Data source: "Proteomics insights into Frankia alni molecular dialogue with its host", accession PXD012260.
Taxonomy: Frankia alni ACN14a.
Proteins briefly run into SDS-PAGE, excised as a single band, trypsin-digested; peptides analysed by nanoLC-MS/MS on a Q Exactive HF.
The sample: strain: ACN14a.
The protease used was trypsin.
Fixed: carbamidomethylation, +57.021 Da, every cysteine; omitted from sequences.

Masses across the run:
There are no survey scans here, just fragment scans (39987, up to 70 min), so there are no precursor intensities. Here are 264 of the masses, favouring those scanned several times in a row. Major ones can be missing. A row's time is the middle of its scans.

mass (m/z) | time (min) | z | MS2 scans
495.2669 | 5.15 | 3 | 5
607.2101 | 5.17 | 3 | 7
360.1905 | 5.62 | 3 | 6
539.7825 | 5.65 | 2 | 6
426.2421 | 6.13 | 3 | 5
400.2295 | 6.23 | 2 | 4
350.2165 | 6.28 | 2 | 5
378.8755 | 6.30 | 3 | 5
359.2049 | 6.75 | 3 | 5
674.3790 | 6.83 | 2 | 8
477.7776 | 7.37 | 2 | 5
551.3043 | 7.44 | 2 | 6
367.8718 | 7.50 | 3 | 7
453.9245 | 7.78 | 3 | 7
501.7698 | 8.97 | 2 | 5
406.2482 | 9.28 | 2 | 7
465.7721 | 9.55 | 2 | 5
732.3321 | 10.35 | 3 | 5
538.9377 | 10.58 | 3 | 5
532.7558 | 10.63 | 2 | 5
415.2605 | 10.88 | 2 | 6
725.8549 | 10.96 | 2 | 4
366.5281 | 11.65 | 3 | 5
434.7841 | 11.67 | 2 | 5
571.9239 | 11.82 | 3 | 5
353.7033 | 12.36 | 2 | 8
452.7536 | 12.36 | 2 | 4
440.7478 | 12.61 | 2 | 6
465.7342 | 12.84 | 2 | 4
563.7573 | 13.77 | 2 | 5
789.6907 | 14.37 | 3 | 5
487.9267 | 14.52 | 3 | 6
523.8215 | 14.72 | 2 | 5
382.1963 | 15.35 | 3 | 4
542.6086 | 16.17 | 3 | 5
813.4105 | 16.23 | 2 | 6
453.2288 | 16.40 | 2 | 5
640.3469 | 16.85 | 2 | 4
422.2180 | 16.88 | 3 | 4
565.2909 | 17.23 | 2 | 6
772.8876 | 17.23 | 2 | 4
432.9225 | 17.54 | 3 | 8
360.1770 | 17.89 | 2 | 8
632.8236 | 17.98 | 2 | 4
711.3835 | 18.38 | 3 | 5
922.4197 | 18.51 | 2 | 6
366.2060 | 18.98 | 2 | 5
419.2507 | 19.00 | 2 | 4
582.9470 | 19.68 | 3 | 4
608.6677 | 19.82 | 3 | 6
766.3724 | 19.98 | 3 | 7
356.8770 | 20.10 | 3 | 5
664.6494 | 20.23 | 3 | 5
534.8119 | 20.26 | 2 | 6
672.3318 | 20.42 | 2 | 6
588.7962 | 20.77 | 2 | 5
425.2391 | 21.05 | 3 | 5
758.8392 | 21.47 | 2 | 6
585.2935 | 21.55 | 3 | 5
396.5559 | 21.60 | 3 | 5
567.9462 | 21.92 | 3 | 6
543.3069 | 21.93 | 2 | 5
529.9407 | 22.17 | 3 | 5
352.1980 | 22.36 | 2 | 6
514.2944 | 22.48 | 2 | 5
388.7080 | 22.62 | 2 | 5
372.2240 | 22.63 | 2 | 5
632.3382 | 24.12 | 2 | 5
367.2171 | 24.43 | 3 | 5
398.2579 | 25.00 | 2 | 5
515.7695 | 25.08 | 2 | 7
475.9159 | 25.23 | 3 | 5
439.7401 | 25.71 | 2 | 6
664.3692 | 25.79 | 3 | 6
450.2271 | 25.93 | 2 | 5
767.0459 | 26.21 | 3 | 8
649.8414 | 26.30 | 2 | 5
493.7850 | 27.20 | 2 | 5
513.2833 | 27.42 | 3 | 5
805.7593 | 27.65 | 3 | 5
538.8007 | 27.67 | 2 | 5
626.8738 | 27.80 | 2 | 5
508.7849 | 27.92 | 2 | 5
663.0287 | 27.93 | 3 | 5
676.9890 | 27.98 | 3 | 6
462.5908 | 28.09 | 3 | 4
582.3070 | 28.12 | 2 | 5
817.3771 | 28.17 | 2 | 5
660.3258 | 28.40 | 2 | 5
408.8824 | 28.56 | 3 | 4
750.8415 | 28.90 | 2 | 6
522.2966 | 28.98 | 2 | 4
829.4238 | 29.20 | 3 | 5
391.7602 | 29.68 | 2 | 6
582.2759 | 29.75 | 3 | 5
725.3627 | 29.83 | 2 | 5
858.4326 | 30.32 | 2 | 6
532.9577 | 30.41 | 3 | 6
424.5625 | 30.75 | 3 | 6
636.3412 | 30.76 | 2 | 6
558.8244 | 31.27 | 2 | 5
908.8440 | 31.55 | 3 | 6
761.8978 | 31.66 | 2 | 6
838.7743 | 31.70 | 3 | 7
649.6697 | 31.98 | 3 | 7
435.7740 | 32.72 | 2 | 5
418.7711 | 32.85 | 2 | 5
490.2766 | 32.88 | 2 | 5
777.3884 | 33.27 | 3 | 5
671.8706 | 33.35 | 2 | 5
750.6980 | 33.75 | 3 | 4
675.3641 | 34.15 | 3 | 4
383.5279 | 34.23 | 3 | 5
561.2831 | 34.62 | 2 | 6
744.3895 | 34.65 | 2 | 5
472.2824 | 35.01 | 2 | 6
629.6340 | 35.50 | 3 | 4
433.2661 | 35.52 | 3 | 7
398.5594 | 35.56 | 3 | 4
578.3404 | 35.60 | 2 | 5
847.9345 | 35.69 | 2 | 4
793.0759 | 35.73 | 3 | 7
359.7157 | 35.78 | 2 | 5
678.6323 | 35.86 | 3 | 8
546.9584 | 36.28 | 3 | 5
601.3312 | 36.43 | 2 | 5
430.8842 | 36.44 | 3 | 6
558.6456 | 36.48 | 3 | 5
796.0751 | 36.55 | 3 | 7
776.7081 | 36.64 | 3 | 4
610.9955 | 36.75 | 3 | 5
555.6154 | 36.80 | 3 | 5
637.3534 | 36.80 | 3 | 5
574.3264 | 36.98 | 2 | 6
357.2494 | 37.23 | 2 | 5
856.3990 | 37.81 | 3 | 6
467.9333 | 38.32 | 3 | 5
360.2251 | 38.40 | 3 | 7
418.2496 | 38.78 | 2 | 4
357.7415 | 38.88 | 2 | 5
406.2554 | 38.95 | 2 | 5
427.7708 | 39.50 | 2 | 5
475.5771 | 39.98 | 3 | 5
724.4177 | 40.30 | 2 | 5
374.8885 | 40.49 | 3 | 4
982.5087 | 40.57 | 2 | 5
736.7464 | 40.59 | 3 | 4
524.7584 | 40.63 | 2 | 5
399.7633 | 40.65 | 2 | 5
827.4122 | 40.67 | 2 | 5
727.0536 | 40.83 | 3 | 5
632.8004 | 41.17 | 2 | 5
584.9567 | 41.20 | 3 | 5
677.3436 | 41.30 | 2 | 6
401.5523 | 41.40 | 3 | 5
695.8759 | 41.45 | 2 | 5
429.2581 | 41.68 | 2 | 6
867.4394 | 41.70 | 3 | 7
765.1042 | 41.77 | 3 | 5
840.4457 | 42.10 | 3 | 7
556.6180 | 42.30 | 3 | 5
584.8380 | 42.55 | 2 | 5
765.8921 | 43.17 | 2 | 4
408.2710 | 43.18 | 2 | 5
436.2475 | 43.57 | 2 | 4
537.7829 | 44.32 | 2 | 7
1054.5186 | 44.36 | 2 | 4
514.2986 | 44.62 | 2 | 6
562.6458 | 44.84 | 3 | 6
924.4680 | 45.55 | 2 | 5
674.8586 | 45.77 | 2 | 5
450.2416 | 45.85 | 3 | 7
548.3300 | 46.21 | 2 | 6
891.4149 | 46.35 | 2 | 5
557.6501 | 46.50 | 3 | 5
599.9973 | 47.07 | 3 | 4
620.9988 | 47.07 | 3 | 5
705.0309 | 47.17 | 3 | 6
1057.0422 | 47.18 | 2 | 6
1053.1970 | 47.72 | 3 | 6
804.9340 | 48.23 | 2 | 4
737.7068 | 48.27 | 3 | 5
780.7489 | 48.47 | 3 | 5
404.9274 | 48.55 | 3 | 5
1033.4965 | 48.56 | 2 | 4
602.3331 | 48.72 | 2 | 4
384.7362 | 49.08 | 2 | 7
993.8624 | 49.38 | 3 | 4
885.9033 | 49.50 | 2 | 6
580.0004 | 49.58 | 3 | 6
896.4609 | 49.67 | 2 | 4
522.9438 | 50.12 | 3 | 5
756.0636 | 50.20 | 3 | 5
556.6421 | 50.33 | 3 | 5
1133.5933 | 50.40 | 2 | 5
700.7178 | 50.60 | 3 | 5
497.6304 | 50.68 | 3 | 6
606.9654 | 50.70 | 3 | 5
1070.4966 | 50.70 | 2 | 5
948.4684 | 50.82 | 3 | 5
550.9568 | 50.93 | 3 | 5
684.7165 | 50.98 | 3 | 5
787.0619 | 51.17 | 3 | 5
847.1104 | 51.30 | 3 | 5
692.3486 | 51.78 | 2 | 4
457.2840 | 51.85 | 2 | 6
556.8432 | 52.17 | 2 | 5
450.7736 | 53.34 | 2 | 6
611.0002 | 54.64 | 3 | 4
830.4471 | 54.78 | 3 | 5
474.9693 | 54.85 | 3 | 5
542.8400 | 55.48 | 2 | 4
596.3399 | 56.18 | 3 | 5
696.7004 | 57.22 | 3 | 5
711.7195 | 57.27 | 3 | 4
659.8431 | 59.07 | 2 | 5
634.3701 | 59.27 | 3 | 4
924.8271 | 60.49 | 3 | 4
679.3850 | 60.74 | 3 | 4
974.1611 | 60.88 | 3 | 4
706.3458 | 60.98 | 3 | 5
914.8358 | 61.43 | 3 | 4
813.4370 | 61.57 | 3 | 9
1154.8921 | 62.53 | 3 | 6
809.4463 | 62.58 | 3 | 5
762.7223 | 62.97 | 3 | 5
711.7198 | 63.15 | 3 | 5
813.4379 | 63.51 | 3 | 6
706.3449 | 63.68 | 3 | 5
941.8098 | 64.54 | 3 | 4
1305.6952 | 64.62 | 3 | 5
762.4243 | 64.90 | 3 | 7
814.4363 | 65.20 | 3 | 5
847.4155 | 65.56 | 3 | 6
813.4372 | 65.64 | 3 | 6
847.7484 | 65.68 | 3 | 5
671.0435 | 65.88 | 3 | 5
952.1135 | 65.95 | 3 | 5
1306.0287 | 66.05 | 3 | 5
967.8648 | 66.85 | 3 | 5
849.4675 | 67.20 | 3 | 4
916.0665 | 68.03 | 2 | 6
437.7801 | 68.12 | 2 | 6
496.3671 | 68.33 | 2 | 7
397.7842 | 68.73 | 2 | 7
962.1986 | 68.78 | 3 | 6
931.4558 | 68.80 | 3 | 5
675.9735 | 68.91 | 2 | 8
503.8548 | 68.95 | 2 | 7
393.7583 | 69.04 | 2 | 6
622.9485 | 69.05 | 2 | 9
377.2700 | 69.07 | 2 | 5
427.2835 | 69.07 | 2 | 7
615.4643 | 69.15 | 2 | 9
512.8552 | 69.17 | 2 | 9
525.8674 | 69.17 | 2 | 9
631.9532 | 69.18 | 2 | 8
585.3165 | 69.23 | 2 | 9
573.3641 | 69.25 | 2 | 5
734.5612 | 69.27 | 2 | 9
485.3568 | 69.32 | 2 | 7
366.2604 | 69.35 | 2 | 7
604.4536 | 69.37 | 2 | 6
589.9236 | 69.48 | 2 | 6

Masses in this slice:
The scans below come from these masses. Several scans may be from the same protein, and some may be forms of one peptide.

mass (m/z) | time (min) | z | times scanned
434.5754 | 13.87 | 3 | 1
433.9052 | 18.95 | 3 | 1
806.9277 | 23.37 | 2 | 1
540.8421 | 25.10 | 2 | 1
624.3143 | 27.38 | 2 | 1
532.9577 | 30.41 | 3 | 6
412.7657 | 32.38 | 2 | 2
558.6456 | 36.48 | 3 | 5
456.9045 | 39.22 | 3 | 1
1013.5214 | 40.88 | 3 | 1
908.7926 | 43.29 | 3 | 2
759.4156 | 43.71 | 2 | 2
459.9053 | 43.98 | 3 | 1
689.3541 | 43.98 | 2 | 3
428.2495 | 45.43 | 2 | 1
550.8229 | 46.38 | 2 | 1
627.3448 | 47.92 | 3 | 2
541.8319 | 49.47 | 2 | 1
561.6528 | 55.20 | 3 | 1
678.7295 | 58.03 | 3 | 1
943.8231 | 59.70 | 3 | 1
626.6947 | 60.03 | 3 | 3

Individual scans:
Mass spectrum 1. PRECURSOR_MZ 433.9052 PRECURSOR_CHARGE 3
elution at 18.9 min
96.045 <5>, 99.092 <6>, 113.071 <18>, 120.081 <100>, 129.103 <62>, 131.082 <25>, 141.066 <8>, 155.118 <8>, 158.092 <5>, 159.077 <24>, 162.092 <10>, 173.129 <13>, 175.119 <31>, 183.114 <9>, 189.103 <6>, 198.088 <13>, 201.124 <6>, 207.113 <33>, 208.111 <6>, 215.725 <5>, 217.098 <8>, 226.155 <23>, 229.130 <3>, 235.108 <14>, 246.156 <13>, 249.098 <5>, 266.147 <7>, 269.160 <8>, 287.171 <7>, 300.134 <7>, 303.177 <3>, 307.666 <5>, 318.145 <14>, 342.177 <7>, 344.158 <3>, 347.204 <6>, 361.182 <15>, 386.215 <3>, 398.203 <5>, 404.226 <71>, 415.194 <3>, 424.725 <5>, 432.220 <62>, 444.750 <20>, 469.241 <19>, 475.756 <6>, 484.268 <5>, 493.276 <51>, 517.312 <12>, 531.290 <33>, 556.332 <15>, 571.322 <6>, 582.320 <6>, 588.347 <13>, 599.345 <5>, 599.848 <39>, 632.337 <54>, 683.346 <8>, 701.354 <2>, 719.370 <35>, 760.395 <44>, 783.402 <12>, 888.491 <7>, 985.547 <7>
Best candidate: GTGVPKGDALGTAR
Certainty: 99%
Runners-up: none
Protein: Cyclic pyranopterin monophosphate synthase (moaC, Q0RC12)
Ion assignments:
131.082  a2
141.066  b2-H2O
158.092  y1-NH3
159.077  b2
175.119  y1
198.088  b3-H2O
229.130  y2-NH3
246.156  y2
347.204  y3
386.215  y4-H2O
398.203  int. PKGD
404.226  y4
444.750  y9^2
469.241  int. PKGDA
484.268  y10-H2O^2
493.276  y10^2
517.312  y5
571.322  y12^2
588.347  y6
760.395  y8
783.402  b9
888.491  y9
985.547  y10
Apparently also in the isolation window: FSTVAGER, 2+, precursor 433.72. Ions: b2 235.108, y3 361.182, y4 432.220, y5 531.290, y6 632.337, y7 719.370

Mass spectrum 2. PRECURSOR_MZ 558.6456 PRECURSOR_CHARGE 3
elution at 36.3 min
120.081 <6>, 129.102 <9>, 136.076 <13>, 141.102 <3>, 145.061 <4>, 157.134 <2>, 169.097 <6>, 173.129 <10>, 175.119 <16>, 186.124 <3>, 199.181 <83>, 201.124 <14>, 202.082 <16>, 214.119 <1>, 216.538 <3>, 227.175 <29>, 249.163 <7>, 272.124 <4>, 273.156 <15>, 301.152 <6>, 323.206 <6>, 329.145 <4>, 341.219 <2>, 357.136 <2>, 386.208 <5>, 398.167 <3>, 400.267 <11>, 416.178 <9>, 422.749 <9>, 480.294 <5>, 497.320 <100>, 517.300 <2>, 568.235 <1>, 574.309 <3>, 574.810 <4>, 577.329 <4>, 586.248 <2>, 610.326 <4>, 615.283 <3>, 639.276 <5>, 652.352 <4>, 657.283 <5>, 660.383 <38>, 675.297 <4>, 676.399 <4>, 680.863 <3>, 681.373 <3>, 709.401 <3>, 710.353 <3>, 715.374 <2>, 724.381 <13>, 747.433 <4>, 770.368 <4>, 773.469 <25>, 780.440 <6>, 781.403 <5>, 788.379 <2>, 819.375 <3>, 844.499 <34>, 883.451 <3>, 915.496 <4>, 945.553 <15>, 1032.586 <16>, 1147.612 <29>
Best candidate: ILSGGVDSTALYPPKR
Certainty: 99%
Runners-up: none
Protein: Transcription termination factor Rho (rho, Q0RD98)
Ion assignments:
136.076  Y immonium
145.061  int. SG
173.129  int. LS-CO
175.119  y1
199.181  a2
201.124  int. LS
202.082  int. SGG
214.119  int. GGV
227.175  b2
249.163  y4^2
272.124  int. GVD
301.152  int. SGGV
323.206  int. PPK
329.145  int. GGVD
400.267  y3
480.294  y4-NH3
497.320  y4
574.309  y10^2
574.810  y10^2+i
652.352  y12^2
660.383  y5
680.863  y13^2
715.374  y14-H2O^2
724.381  y14^2
773.469  y6
844.499  y7
883.451  b10-H2O
945.553  y8
1032.586  y9
1147.612  y10

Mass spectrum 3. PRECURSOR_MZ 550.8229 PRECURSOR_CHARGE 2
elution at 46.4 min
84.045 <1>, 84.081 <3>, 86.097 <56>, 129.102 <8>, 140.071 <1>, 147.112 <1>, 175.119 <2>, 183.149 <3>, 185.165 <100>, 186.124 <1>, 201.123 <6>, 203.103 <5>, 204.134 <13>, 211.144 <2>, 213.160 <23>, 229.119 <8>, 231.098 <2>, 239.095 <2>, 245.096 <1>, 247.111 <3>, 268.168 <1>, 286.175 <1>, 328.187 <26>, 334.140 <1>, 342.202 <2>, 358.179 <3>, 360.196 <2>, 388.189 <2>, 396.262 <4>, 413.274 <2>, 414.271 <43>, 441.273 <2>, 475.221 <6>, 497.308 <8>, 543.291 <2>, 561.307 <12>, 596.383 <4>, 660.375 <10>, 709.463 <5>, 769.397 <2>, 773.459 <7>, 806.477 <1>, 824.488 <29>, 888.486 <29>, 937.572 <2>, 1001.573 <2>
Best candidate: VIDLVM(ox)PIGK
Certainty: 99%
Runners-up: none
Protein: Transcription termination factor Rho (rho, Q0RD98)
Ion assignments:
84.081  K-NH3 immonium
86.097  L/I immonium
129.102  y1-H2O
147.112  y1
183.149  int. PI-CO
185.165  a2
186.124  y2-H2O
201.123  int. ID-CO
204.134  y2
211.144  int. PI
213.160  b2
229.119  int. ID
245.096  int. M(ox)P
247.111  int. VM(ox)
268.168  int. PIG
328.187  b3
342.202  int. IDL
358.179  int. M(ox)PI
360.196  int. LVM(ox)
396.262  y4-H2O
413.274  a4
414.271  y4
441.273  b4
475.221  int. DLVM(ox)
497.308  y5-CH4SO
561.307  y5
660.375  y6
709.463  y7-CH4SO
773.459  y7
824.488  y8-CH4SO
888.486  y8
937.572  y9-CH4SO
1001.573  y9

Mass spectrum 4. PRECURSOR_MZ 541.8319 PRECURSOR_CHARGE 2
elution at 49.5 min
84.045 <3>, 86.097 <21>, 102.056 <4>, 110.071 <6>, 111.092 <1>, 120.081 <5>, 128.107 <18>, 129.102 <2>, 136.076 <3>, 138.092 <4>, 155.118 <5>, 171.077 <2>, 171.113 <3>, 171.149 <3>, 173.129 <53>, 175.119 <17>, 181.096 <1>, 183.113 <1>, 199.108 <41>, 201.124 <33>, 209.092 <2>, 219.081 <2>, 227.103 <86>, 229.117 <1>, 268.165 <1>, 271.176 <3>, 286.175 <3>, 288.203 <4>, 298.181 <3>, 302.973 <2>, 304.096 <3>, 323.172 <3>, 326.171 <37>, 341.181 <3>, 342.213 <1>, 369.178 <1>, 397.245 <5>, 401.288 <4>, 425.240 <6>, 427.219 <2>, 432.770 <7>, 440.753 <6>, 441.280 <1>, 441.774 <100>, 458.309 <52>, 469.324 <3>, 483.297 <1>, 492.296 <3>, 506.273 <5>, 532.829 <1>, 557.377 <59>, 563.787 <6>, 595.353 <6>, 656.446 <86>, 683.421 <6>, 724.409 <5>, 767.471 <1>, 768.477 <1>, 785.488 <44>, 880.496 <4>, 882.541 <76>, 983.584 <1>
Best candidate: VTPEVVGLLR
Certainty: 99%
Runners-up: none
Protein: Cyclic pyranopterin monophosphate synthase (moaC, Q0RC12)
Ion assignments:
84.045  E-H2O immonium
86.097  L/I immonium
102.056  E immonium
171.113  int. GL
173.129  a2
175.119  y1
181.096  int. TP-H2O
183.113  b2-H2O
199.108  int. TP
201.124  b2
209.092  int. PE-H2O
227.103  int. PE
229.117  int. EV
271.176  y2-NH3
288.203  y2
326.171  int. PEV
401.288  y3
425.240  int. PEVV
427.219  b4
432.770  y8-H2O^2
441.280  y4-NH3
441.774  y8^2
458.309  y4
483.297  y9-H2O^2
492.296  y9^2
532.829  precursor-H2O^2
557.377  y5
656.446  y6
767.471  y7-H2O
785.488  y7
882.541  y8
983.584  y9

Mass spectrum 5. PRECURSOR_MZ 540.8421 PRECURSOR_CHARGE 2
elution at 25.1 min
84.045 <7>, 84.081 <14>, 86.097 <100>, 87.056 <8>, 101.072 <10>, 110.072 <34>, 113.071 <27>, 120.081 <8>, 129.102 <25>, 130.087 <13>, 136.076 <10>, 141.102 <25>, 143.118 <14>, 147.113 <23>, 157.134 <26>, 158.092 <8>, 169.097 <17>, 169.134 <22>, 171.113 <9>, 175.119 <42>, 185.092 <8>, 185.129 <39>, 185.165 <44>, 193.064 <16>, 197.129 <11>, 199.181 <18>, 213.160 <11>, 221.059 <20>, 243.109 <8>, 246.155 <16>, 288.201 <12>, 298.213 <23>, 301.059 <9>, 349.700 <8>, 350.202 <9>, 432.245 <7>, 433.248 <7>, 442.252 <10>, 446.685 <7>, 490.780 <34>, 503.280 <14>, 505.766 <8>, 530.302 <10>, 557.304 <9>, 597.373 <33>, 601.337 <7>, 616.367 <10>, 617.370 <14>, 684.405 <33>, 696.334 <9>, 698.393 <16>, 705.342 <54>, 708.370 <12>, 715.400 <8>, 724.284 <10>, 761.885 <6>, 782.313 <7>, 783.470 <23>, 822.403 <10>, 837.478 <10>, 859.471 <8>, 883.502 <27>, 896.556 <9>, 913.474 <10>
Best candidate: ALIVSPPKAGK
Certainty: 99%
Runners-up: none
Protein: Transcription termination factor Rho (rho, Q0RD98)
Ion assignments:
84.081  K-NH3 immonium
86.097  L/I immonium
129.102  y1-H2O
130.087  y1-NH3
147.113  y1
157.134  a2
185.129  b2
298.213  b3
597.373  y6
684.405  y7
783.470  y8
896.556  y9

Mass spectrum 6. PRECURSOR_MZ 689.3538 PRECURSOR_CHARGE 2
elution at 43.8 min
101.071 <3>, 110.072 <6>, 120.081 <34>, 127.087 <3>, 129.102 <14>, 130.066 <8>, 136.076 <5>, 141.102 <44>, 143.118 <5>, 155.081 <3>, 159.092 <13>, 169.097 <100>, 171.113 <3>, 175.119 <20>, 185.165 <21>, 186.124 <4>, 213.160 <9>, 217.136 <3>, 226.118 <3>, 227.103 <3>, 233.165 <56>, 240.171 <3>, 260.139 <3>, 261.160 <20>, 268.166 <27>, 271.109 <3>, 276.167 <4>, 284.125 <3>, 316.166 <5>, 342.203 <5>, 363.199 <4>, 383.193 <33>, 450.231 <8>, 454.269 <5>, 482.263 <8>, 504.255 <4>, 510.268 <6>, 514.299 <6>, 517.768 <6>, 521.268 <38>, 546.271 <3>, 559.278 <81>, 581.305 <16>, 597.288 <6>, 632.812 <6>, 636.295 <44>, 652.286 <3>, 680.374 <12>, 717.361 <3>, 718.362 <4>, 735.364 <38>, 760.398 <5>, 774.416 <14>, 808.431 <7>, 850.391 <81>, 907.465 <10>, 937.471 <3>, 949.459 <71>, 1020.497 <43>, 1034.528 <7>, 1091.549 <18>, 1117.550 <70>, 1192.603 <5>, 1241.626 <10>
Best candidate: IFPAVDVDASSTR
Certainty: 99%
Runners-up: none
Protein: Transcription termination factor Rho (rho, Q0RD98)
Ion assignments:
120.081  F immonium
141.102  int. PA-CO
143.118  int. AV-CO
169.097  int. PA
171.113  int. AV
175.119  y1
233.165  a2
261.160  b2
268.166  int. PAV
276.167  y2
316.166  int. FPA
363.199  y3
383.193  int. PAVD
450.231  y4
482.263  int. PAVDV
521.268  y5
559.278  y11^2
597.288  int. PAVDVD
632.812  y12^2
636.295  y6
735.364  y7
850.391  y8
949.459  y9
1020.497  y10
1117.550  y11
Apparently also in the isolation window: LVELLKQPQNQPYPIER, 3+, precursor 689.05. Ions: b2 213.160, b3 342.203, y4 514.299, y6 774.416, y10 1241.626

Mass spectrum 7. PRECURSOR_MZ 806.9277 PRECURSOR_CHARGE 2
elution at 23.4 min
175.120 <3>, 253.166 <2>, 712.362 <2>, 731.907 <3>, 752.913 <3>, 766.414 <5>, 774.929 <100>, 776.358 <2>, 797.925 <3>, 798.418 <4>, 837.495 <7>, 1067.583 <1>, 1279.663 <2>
Best candidate: LRM(ox)ETEPHLLTTR
Certainty: 90%
Runners-up: none
Protein: Transcription termination factor Rho (rho, Q0RD98)
Ion assignments:
175.120  y1
253.166  b2-NH3
712.362  b6-CH4SO
774.929  precursor-CH4SO^2
776.358  b6
797.925  precursor-H2O^2
798.418  precursor-NH3^2
837.495  y7
1067.583  y9
1279.663  y11-CH4SO

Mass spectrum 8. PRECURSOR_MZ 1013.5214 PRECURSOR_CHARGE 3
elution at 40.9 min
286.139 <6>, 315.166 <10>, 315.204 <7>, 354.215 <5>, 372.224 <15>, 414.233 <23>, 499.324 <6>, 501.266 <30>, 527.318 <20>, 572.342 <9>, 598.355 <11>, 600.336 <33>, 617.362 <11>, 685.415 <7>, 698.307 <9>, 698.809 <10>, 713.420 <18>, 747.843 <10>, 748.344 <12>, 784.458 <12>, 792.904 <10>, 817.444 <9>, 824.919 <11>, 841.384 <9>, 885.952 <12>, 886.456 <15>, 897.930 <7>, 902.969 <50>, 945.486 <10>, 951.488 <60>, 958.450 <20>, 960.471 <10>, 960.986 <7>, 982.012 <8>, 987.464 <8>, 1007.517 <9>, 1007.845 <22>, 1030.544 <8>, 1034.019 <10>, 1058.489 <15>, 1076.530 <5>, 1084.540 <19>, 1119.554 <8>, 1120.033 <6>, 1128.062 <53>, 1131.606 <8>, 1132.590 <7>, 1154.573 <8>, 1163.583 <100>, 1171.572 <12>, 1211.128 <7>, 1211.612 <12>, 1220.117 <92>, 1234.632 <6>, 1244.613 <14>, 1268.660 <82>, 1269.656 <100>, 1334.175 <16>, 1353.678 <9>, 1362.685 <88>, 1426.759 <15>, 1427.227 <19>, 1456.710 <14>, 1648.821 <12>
Best candidate: SVKGEVIASTFDRPPADHTNVAELSIER
Certainty: 99%
Runners-up: none
Protein: Transcription termination factor Rho (rho, Q0RD98)
Ion assignments:
286.139  int. GEV
315.166  int. KGE
315.204  b3
354.215  b4-H2O
372.224  b4
414.233  int. VKGE
501.266  b5
572.342  a6
600.336  b6
617.362  y5
713.420  b7
784.458  b8
817.444  y7
824.919  y15^2
885.952  b17^2
886.456  b17^2+i
902.969  y16^2
945.486  b18-H2O^2
951.488  y17-H2O^2
1007.517  precursor-H2O^3
1007.845  precursor-NH3^3
1030.544  y9
1034.019  y18^2
1084.540  y19^2
1119.554  y20-NH3^2
1128.062  y20^2
1131.606  y10
1154.573  y21-H2O^2
1163.583  y21^2
1211.612  b23^2
1220.117  y22^2
1234.632  b12
1268.660  y11
1269.656  y23^2
1334.175  y24^2
1353.678  y25-H2O^2
1362.685  y25^2
1648.821  y15

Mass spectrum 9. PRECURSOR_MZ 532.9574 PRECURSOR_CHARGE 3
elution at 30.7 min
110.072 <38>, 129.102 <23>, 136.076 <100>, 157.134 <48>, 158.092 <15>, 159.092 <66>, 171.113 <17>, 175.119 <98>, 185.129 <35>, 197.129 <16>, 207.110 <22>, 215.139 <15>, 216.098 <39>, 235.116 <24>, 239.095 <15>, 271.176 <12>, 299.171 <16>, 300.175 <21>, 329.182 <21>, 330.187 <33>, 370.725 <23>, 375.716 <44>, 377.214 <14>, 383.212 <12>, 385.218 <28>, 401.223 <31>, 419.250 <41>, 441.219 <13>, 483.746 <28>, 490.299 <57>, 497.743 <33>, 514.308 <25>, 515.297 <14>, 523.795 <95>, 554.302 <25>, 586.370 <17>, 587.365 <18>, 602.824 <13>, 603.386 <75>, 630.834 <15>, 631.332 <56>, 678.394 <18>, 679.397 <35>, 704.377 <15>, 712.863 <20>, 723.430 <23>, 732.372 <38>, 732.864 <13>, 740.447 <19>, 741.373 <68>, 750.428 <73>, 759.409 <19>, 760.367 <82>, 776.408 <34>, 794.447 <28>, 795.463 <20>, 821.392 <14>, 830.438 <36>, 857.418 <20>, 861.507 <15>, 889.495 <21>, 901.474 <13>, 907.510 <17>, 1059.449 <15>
Best candidate: LRMETEPHLLTTR
Certainty: 99%
Runners-up: none
Protein: Transcription termination factor Rho (rho, Q0RD98)
Ion assignments:
110.072  H immonium
158.092  y1-NH3
175.119  y1
370.725  y6^2
377.214  y3
419.250  y7^2
490.299  y4
497.743  b8^2
603.386  y5
732.372  a6
740.447  y6
760.367  b6
857.418  b7

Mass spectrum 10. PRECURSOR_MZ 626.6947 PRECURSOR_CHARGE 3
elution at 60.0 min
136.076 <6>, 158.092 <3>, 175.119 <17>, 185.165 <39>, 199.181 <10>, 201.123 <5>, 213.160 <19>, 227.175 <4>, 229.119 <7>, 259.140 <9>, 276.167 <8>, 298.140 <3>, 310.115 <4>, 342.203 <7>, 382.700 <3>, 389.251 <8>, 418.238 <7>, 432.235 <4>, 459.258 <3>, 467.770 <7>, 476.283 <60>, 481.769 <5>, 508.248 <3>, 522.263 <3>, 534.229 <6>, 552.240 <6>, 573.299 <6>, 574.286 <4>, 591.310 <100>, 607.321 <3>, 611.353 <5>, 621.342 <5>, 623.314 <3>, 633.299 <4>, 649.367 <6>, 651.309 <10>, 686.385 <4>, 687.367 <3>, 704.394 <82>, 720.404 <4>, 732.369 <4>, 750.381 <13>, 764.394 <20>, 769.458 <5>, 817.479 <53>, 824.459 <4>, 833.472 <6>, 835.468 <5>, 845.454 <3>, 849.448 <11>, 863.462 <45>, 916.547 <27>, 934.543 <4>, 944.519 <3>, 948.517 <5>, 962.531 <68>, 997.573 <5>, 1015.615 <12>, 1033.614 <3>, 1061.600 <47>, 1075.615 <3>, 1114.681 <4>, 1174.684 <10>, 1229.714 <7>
Best candidate: LVELGHDVVVLLDSITR
Certainty: 99%
Runners-up: none
Protein: Transcription termination factor Rho (rho, Q0RD98)
Ion assignments:
158.092  y1-NH3
175.119  y1
185.165  a2
199.181  int. LL-CO
201.123  int. SI
213.160  b2
227.175  int. LL
229.119  int. VE
259.140  y2-NH3
276.167  y2
310.115  int. GHD
342.203  b3
382.700  b7^2
389.251  y3
432.235  b8^2
459.258  y4-NH3
476.283  y4
481.769  b9^2
573.299  y5-H2O
574.286  y5-NH3
591.310  y5
649.367  b6
686.385  y6-H2O
687.367  y6-NH3
704.394  y6
764.394  b7
817.479  y7
824.459  y15-H2O^2
835.468  a8
845.454  b8-H2O
863.462  b8
916.547  y8
944.519  b9-H2O
962.531  b9
1015.615  y9
1061.600  b10
1114.681  y10
1174.684  b11
1229.714  y11

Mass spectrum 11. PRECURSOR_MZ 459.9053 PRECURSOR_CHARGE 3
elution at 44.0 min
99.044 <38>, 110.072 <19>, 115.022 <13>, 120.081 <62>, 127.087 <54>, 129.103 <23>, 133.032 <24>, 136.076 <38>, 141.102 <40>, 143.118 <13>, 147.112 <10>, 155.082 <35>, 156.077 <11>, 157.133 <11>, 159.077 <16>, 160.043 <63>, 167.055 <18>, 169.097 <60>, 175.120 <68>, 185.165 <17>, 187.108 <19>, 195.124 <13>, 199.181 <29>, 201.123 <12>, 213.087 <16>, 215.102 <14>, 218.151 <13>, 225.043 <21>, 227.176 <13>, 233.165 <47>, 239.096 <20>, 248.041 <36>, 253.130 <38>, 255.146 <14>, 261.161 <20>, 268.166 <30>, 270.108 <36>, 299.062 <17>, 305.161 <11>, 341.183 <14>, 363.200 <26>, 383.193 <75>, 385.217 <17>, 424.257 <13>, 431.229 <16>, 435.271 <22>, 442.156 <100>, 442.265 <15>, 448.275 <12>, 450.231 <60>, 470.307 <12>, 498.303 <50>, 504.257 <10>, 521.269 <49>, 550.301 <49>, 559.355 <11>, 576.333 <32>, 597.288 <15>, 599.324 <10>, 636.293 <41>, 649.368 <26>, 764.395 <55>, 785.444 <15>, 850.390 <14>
The same neutral mass as scan 6, in a different charge state and at about the same time. Shared peaks include scan 6's b2, y1, y3, y4, y5, y6 and y8.
Best candidate: IFPAVDVDASSTR
Certainty: 99%
Runners-up: none
Protein: Transcription termination factor Rho (rho, Q0RD98)
Ion assignments:
120.081  F immonium
175.120  y1
233.165  a2
261.161  b2
268.166  int. PAV
363.200  y3
383.193  int. PAVD
450.231  y4
521.269  y5
597.288  int. PAVDVD
636.293  y6
850.390  y8

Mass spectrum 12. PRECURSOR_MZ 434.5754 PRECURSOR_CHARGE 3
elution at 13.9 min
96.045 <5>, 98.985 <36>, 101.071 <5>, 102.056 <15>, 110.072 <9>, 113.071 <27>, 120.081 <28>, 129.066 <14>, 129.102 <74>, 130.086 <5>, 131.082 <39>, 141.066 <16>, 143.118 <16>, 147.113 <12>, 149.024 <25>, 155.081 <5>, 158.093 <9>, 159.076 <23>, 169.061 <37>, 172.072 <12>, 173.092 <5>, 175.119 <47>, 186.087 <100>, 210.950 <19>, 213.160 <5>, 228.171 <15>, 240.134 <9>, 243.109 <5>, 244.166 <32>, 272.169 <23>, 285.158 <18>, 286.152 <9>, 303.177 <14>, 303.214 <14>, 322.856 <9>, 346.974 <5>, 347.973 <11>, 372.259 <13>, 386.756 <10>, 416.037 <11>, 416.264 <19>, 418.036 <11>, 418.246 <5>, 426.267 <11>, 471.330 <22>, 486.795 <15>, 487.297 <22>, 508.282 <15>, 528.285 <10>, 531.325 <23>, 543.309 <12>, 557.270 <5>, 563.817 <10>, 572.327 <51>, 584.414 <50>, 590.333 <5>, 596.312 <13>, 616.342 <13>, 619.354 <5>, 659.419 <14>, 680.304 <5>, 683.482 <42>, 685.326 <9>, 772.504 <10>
Best candidate: GTGNAELKLDRK
Certainty: 99%
Runners-up: none
Protein: Transcription termination factor Rho (rho, Q0RD98)
Ion assignments:
102.056  E immonium
129.102  y1-H2O
130.086  y1-NH3
131.082  a2
141.066  b2-H2O
147.113  y1
159.076  b2
243.109  int. GNA
303.214  y2
386.756  y6^2
486.795  y8^2
531.325  y4
563.817  y10-NH3^2
572.327  y10^2
659.419  y5
772.504  y6
Apparently also in the isolation window: AEREAQEALQR, 3+, precursor 434.22. Ions: y1 175.119, y2 303.177, y3 416.264, y4 487.297, b5 557.270, y5 616.342, b6 685.326

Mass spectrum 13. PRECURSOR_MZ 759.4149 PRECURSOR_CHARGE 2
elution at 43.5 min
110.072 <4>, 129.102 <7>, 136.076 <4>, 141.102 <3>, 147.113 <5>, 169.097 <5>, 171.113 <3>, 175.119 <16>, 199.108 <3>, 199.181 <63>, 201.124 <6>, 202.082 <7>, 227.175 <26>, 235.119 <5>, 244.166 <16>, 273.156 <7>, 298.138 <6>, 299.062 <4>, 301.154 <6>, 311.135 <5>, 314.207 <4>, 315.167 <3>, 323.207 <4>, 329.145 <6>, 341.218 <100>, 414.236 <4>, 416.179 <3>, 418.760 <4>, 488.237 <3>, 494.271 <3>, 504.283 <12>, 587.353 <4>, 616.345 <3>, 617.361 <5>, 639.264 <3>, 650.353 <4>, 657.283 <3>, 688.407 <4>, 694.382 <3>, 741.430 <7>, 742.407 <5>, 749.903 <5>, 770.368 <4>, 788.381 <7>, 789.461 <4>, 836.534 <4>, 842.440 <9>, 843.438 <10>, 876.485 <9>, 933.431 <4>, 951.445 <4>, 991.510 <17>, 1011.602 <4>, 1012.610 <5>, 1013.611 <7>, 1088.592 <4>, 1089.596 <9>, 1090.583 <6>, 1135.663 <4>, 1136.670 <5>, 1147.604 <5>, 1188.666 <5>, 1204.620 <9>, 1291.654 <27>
Relative to scan 2, the neutral mass is about 156.10 Da lighter. Shared peaks include scan 2's b2. Shifted by that mass: scan 2's y3 to 244.166 (y2 here), y4 to 341.218 (y3 here), y5 to 504.283 (y4 here), y6 to 617.361 (y5 here), y7 to 688.407 (y6 here).
Best candidate: ILSGGVDSTALYPPK
Certainty: 99%
Runners-up: none
Protein: Transcription termination factor Rho (rho, Q0RD98)
Ion assignments:
129.102  y1-H2O
136.076  Y immonium
147.113  y1
199.181  a2
201.124  int. LS
202.082  int. SGG
227.175  b2
244.166  y2
314.207  b3
315.167  int. LSGG
323.207  y3-H2O
329.145  int. GGVD
341.218  y3
504.283  y4
617.361  y5
688.407  y6
876.485  y8
991.510  y9
1090.583  y10
1147.604  y11
1204.620  y12
1291.654  y13

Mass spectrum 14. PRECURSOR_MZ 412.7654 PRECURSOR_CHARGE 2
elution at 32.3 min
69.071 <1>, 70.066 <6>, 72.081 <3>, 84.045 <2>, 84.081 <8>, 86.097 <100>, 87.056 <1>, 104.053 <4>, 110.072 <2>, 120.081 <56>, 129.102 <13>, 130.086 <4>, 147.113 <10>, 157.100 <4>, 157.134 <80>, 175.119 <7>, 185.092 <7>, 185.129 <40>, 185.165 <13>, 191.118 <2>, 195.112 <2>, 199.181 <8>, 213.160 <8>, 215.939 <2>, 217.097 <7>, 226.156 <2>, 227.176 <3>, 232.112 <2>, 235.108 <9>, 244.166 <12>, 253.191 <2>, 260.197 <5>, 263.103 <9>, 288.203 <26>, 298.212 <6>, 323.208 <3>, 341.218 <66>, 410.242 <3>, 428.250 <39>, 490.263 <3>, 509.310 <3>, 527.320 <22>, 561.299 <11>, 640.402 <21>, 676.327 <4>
Compared with scan 5, this peptide measures about 256.15 Da lighter. The peaks in common include scan 5's b2, b3 and y1. Shifted by that mass: that scan's y6 to 341.218 (y3 here), y7 to 428.250 (y4 here), y8 to 527.320 (y5 here), y9 to 640.402 (y6 here).
Best candidate: ALIVSPPK
Certainty: 99%
Runners-up: none
Protein: Transcription termination factor Rho (rho, Q0RD98)
Ion assignments:
70.066  P immonium
72.081  V immonium
84.081  K-NH3 immonium
86.097  L/I immonium
129.102  y1-H2O
130.086  y1-NH3
147.113  y1
157.134  a2
185.092  int. SP
185.129  b2
185.165  int. IV-CO
195.112  int. PP
199.181  int. LI-CO
213.160  int. IV
226.156  y2-H2O
227.176  int. LI
244.166  y2
298.212  b3
323.208  y3-H2O
341.218  y3
410.242  y4-H2O
428.250  y4
509.310  y5-H2O
527.320  y5
640.402  y6

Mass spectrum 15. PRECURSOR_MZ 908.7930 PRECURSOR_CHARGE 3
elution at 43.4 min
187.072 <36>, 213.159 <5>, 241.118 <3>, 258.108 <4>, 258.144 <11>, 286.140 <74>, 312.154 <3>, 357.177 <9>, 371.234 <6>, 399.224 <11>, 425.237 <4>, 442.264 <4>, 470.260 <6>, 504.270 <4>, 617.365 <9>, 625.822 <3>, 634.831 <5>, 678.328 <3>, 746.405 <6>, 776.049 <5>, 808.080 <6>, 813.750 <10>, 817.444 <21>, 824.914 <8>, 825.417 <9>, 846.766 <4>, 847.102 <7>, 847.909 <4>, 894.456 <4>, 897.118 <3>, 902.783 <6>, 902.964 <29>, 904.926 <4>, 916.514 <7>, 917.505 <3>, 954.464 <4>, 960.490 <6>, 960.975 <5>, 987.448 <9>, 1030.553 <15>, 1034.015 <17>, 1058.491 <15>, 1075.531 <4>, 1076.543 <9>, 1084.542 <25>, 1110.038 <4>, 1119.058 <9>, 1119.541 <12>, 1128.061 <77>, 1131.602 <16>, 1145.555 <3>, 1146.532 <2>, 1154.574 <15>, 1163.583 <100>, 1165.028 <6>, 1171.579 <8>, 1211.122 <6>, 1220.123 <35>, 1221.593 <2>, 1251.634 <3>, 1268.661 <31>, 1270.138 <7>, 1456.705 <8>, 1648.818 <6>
Compared with scan 8, this peptide measures about 314.19 Da lighter. Recurring here: scan 8's y15, y15^2, y16^2, y18^2, y19^2, y20^2, y21^2 and y22^2. Moved by the same mass: scan 8's b7 to 399.224 (b4 here).
Best candidate: GEVIASTFDRPPADHTNVAELSIER
Certainty: 99%
Runners-up: none
Protein: Transcription termination factor Rho (rho, Q0RD98)
Ion assignments:
187.072  b2
213.159  int. VI
258.144  a3
286.140  b3
399.224  b4
442.264  a5
470.260  b5
504.270  y4
617.365  y5
625.822  y11-H2O^2
634.831  y11^2
746.405  y6
813.750  y22^3
817.444  y7
824.914  y15^2
825.417  y15^2+i
846.766  y23^3
847.102  y23^3+i
847.909  b16^2
894.456  y16-NH3^2
902.783  precursor-H2O^3
902.964  y16^2
904.926  b17^2
916.514  y8
954.464  b18^2
960.490  y17^2
1030.553  y9
1034.015  y18^2
1075.531  y19-H2O^2
1076.543  b10
1084.542  y19^2
1119.058  y20-H2O^2
1119.541  y20-NH3^2
1128.061  y20^2
1131.602  y10
1145.555  b22-H2O^2
1154.574  b22^2
1163.583  y21^2
1211.122  b23^2
1220.123  y22^2
1251.634  y11-NH3
1268.661  y11
1456.705  b14
1648.818  y15

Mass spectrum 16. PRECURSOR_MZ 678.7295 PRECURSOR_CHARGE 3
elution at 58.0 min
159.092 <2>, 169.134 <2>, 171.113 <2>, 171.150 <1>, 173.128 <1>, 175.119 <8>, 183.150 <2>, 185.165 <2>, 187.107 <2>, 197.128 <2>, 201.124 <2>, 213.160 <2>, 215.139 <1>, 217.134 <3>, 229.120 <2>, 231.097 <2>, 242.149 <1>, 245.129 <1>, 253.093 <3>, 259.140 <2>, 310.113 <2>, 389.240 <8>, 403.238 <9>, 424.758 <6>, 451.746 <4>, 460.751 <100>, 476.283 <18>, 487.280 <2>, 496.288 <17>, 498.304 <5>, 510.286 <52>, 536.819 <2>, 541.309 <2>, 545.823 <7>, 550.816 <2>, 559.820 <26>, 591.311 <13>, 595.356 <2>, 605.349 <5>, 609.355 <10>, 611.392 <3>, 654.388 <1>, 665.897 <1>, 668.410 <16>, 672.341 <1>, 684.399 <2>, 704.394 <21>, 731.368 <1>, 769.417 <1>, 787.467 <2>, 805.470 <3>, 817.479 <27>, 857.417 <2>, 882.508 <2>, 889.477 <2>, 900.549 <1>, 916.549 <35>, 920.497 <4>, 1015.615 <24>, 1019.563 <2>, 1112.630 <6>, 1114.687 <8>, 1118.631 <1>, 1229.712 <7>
Against scan 10, the neutral mass is about 156.10 Da heavier. The peaks in common include scan 10's y4, y5, y6, y7, y8, y9, y10 and y11. Shifted by that mass, divided by the ion's charge: that scan's b3 to 498.304 (b4 here), b6 to 805.470 (b7 here), b7 to 920.497 (b8 here), b7^2 to 460.751 (b8^2 here), b8 to 1019.563 (b9 here).
Best candidate: RLVELGHDVVVLLDSITR
Certainty: 99%
Runners-up: none
Protein: Transcription termination factor Rho (rho, Q0RD98)
Ion assignments:
171.113  int. LG
173.128  int. SI-CO
175.119  y1
185.165  int. LV-CO
197.128  int. IT-H2O
201.124  int. SI
213.160  int. LV
215.139  int. IT
229.120  int. VE
253.093  int. HD
259.140  y2-NH3
310.113  int. GHD
403.238  b7^2
451.746  b8-H2O^2
460.751  b8^2
476.283  y4
498.304  b4
510.286  b9^2
550.816  b10-H2O^2
559.820  b10^2
591.311  y5
609.355  b11^2
611.392  b5
665.897  b12^2
668.410  b6
704.394  y6
805.470  b7
817.479  y7
916.549  y8
920.497  b8
1015.615  y9
1019.563  b9
1114.687  y10
1118.631  b10
1229.712  y11

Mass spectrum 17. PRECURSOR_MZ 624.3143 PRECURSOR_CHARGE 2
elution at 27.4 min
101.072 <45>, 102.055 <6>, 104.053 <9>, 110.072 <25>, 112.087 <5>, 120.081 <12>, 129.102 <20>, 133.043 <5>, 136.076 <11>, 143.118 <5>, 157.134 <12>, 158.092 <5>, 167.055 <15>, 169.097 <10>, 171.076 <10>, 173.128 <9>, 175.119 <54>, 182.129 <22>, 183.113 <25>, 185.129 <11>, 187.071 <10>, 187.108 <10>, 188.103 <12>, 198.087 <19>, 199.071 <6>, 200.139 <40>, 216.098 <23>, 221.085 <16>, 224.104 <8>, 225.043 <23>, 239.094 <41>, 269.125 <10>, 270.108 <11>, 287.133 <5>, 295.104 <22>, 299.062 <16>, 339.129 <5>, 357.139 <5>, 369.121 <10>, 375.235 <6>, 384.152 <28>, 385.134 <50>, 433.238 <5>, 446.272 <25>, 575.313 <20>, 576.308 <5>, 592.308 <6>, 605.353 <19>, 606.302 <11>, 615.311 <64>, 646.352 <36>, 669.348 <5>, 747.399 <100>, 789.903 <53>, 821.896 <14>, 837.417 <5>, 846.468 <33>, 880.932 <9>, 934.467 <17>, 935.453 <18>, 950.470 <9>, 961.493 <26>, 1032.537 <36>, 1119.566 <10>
Best candidate: QSADVTAEASLR
Certainty: 99%
Runners-up: none
Protein: Fido domain-containing protein (FRAAL6564, Q0RBJ7)
Ion assignments:
101.072  a1
102.055  E immonium
112.087  R-NH3 immonium
158.092  y1-NH3
175.119  y1
187.071  int. AD
188.103  a2
198.087  b2-H2O
199.071  b2-NH3
216.098  b2
269.125  b3-H2O
270.108  b3-NH3
287.133  b3
375.235  y3
384.152  b4-H2O
385.134  b4-NH3
446.272  y4
575.313  y5
615.311  precursor-H2O^2
646.352  y6
747.399  y7
846.468  y8
961.493  y9
1032.537  y10
1119.566  y11

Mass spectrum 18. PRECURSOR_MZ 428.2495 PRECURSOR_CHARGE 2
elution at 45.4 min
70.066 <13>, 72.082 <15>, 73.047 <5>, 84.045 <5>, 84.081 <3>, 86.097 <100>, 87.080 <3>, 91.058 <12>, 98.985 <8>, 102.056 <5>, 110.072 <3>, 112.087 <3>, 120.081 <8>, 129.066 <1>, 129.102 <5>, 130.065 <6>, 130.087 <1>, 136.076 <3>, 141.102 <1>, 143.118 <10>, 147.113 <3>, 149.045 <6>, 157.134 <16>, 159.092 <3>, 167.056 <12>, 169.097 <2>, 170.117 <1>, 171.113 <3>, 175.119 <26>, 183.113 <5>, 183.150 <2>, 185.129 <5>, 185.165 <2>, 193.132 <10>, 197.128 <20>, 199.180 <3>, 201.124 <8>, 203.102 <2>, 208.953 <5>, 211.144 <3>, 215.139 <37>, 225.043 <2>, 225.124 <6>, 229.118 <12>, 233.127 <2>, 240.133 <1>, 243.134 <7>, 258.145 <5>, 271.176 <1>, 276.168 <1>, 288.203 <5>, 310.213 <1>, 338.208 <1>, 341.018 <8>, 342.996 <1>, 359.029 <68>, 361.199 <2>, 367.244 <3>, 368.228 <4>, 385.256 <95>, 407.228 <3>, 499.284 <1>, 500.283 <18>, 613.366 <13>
Best candidate: ELLDPLR
Certainty: 99%
Runners-up: none
Protein: Fido domain-containing protein (FRAAL6564, Q0RBJ7)
Ion assignments:
70.066  P immonium
84.045  E-H2O immonium
86.097  L/I immonium
102.056  a1
112.087  R-NH3 immonium
175.119  y1
183.150  int. PL-CO
201.124  int. LD-CO
211.144  int. PL
215.139  a2
225.124  b2-H2O
229.118  int. LD
243.134  b2
271.176  y2-NH3
288.203  y2
338.208  b3-H2O
367.244  y3-H2O
368.228  y3-NH3
385.256  y3
500.283  y4
613.366  y5

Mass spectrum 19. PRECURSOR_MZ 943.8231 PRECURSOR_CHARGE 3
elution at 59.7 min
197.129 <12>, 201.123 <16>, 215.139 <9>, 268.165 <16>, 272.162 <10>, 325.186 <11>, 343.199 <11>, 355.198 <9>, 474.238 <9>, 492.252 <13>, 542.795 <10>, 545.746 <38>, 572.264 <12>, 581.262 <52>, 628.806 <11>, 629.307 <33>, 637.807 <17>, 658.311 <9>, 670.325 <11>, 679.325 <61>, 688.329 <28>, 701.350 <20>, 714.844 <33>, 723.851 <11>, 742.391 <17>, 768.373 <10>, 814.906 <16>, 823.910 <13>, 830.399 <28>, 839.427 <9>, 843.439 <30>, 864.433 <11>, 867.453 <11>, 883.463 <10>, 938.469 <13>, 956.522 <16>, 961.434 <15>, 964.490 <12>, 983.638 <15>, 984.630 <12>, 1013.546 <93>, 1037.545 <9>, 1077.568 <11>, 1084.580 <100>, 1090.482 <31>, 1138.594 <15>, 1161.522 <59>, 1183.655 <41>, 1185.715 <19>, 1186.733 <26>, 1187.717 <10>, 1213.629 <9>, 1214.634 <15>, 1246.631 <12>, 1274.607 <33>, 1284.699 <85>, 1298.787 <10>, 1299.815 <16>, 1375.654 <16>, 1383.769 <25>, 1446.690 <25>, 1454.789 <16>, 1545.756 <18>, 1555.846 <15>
Best candidate: TADRTGVEMEALTAVTVAGLTLHDMVK
Certainty: 99%
Runners-up: none
Protein: Cyclic pyranopterin monophosphate synthase (moaC, Q0RC12)
Ion assignments:
197.129  int. LT-H2O
201.123  int. VT
215.139  int. LT
272.162  int. TAV
343.199  int. AGLT
474.238  y4-H2O
492.252  y4
542.795  y10^2
545.746  b10^2
572.264  b11-H2O^2
581.262  b11^2
628.806  b12-H2O^2
629.307  y5
637.807  b12^2
679.325  b13-H2O^2
688.329  b13^2
714.844  b14-H2O^2
723.851  b14^2
742.391  y6
814.906  b16-H2O^2
823.910  b16^2
830.399  b8
843.439  y7
864.433  b17-H2O^2
956.522  y8
961.434  b9
1013.546  y9
1084.580  y10
1090.482  b10
1161.522  b11
1183.655  y11
1274.607  b12
1284.699  y12
1375.654  b13
1383.769  y13
1446.690  b14
1454.789  y14
1545.756  b15
1555.846  y15

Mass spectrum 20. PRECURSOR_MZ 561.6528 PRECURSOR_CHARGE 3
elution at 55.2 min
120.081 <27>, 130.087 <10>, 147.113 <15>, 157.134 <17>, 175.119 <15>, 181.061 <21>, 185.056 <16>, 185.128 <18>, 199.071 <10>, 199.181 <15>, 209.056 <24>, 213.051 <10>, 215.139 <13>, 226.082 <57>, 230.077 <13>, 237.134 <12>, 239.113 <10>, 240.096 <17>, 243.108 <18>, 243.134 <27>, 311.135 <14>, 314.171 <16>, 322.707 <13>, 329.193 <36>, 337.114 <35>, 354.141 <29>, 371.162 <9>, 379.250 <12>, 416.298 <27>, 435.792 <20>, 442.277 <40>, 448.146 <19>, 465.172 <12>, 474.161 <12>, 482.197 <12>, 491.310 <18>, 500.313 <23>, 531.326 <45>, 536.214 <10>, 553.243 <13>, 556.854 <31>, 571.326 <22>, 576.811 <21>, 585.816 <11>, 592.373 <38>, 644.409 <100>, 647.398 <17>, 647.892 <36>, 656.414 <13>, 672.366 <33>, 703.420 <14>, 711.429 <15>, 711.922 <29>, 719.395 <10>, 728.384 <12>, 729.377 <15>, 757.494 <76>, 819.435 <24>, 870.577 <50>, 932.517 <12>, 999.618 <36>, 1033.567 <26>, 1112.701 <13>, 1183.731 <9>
Best candidate: ENQQALELLLDRLK
Certainty: 99%
Runners-up: none
Protein: Transcription termination factor Rho (rho, Q0RD98)
Ion assignments:
130.087  y1-NH3
147.113  y1
157.134  int. AL-CO
185.128  int. AL
215.139  int. LE-CO
226.082  b2-H2O
243.108  int. NQ
243.134  int. LE
314.171  int. ALE
322.707  y5^2
354.141  b3-H2O
379.250  y6^2
416.298  y3
435.792  y7^2
482.197  b4-H2O
491.310  y8-H2O^2
500.313  y8^2
531.326  y4
556.854  y9^2
592.373  y10^2
644.409  y5
647.398  y11-H2O^2
647.892  y11-NH3^2
711.429  y12-H2O^2
711.922  y12-NH3^2
757.494  y6
870.577  y7
999.618  y8
1112.701  y9
1183.731  y10
Apparently also in the isolation window: DNSVVHTLFTEIGPR, 3+, precursor 562.29. Ions: y1 175.119, b2 230.077, y3 329.193, y4 442.277, y6 672.366, y7 819.435, y8 932.517, y9 1033.567

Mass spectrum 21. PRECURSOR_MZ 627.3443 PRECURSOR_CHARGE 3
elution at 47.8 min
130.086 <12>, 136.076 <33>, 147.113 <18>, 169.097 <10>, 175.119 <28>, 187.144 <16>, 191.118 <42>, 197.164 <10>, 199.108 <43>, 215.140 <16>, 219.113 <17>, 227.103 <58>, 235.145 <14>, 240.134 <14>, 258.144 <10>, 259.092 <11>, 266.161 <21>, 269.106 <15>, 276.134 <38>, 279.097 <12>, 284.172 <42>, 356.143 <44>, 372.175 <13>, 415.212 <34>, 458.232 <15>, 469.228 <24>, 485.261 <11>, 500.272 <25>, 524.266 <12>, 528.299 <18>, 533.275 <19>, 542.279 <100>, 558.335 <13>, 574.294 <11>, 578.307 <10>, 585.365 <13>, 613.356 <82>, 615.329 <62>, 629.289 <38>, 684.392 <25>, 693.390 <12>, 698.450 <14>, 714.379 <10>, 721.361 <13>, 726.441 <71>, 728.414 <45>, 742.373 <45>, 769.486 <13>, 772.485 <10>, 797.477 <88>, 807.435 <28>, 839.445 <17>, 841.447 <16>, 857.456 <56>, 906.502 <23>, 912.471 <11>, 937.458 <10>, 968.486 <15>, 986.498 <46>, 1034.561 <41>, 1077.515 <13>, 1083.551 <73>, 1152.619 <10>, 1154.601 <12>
Best candidate: KEEILLAPEELSIMHK
Certainty: 99%
Runners-up: none
Protein: Transcription termination factor Rho (rho, Q0RD98)
Ion assignments:
130.086  y1-NH3
147.113  y1
169.097  int. AP
199.108  int. PE-CO
227.103  int. PE
240.134  b2-H2O
258.144  b2
259.092  int. EE
266.161  y2-H2O
269.106  int. MH
284.172  y2
356.143  int. PEE
372.175  int. EEI
415.212  y3
469.228  int. PEEL
485.261  int. EEIL
500.272  b4
528.299  y4
533.275  y9-H2O^2
542.279  y9^2
585.365  a5
613.356  b5
615.329  y5
698.450  a6
726.441  b6
728.414  y6
769.486  a7
797.477  b7
839.445  y7-H2O
857.456  y7
968.486  y8-H2O
986.498  y8
1083.551  y9
1152.619  b10
Apparently also in the isolation window: AFGAVNFQGITK, 2+, precursor 626.84. Ions: b2 219.113, b3 276.134, y6 693.390, y7 807.435, y8 906.502, y10 1034.561

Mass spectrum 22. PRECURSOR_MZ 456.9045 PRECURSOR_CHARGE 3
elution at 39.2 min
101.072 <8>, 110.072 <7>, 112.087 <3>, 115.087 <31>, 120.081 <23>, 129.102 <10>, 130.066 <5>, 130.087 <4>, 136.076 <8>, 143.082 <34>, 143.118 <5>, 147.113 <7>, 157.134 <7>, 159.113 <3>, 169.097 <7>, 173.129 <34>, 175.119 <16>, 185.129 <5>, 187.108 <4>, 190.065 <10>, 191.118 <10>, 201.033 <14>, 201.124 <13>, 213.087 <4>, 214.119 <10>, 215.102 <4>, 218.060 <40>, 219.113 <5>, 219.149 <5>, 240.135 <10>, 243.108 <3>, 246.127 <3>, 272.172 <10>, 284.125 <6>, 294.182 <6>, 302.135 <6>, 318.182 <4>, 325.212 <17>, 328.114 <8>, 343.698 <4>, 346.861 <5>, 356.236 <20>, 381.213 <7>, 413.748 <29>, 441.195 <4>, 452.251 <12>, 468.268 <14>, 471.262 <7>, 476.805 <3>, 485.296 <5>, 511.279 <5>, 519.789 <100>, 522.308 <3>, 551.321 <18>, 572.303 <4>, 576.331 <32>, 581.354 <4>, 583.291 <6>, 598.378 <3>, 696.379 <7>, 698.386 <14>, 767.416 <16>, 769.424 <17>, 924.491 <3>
Best candidate: GCLPDDLLGRPR
Certainty: 99%
Runners-up: none
Protein: Fido domain-containing protein (FRAAL6564, Q0RBJ7)
Ion assignments:
112.087  R-NH3 immonium
175.119  y1
190.065  a2
218.060  b2
272.172  y2
328.114  int. PDD
346.861  y9^3
356.236  y6^2
413.748  y7^2
441.195  int. LPDD
468.268  y4-NH3
471.262  y8^2
485.296  y4
511.279  y9-NH3^2
519.789  y9^2
576.331  y10^2
581.354  y5-NH3
598.378  y5
924.491  y8-NH3
Apparently also in the isolation window: AAAFVASFK, 2+, precursor 456.25. Ions: b2 143.082, y1 147.113, b3 214.119, y2 294.182, y3 381.213, y4 452.251, y5 551.321, y6 698.386, y7 769.424

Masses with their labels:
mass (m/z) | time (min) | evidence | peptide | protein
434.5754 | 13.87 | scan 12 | GTGNAELKLDRK | rho
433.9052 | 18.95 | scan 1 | GTGVPKGDALGTAR | moaC
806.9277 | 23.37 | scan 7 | LRM(ox)ETEPHLLTTR | rho
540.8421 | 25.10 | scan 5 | ALIVSPPKAGK | rho
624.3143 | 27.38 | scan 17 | QSADVTAEASLR | Fido domain-containing protein (Q0RBJ7)
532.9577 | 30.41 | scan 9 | LRMETEPHLLTTR | rho
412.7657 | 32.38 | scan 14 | ALIVSPPK | rho
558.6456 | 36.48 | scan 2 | ILSGGVDSTALYPPKR | rho
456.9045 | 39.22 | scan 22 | GCLPDDLLGRPR | Fido domain-containing protein (Q0RBJ7)
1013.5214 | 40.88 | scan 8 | SVKGEVIASTFDRPPADHTNVAELSIER | rho
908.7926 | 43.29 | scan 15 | GEVIASTFDRPPADHTNVAELSIER | rho
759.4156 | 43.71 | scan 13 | ILSGGVDSTALYPPK | rho
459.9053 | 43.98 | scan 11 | IFPAVDVDASSTR | rho
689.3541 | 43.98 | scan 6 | IFPAVDVDASSTR | rho
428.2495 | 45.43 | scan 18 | ELLDPLR | Fido domain-containing protein (Q0RBJ7)
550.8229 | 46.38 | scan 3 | VIDLVM(ox)PIGK | rho
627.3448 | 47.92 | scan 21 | KEEILLAPEELSIMHK | rho
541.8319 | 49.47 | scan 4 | VTPEVVGLLR | moaC
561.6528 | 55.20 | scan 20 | ENQQALELLLDRLK | rho
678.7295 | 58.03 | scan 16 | RLVELGHDVVVLLDSITR | rho
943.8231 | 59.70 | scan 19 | TADRTGVEMEALTAVTVAGLTLHDMVK | moaC
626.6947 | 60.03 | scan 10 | LVELGHDVVVLLDSITR | rho

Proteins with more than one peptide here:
- Scans 1, 4 and 19: 3 peptides of Cyclic pyranopterin monophosphate synthase (moaC, Q0RC12). These scans cover residues 38-61 and 105-131 of its 197 residues.
- Scans 2, 3, 5, 6, 7, 8, 9, 10, 11, 12, 13, 14, 15, 16, 20 and 21: 14 peptides of Transcription termination factor Rho (rho, Q0RD98). These scans cover residues 515-537, 541-551, 589-616, 619-636, 651-666, 704-715, 721-749 and 758-771 of its 791 residues.
- Scans 17, 18 and 22: 3 peptides of Fido domain-containing protein (FRAAL6564, Q0RBJ7). These scans cover residues 56-67, 188-199 and 206-212 of its 351 residues.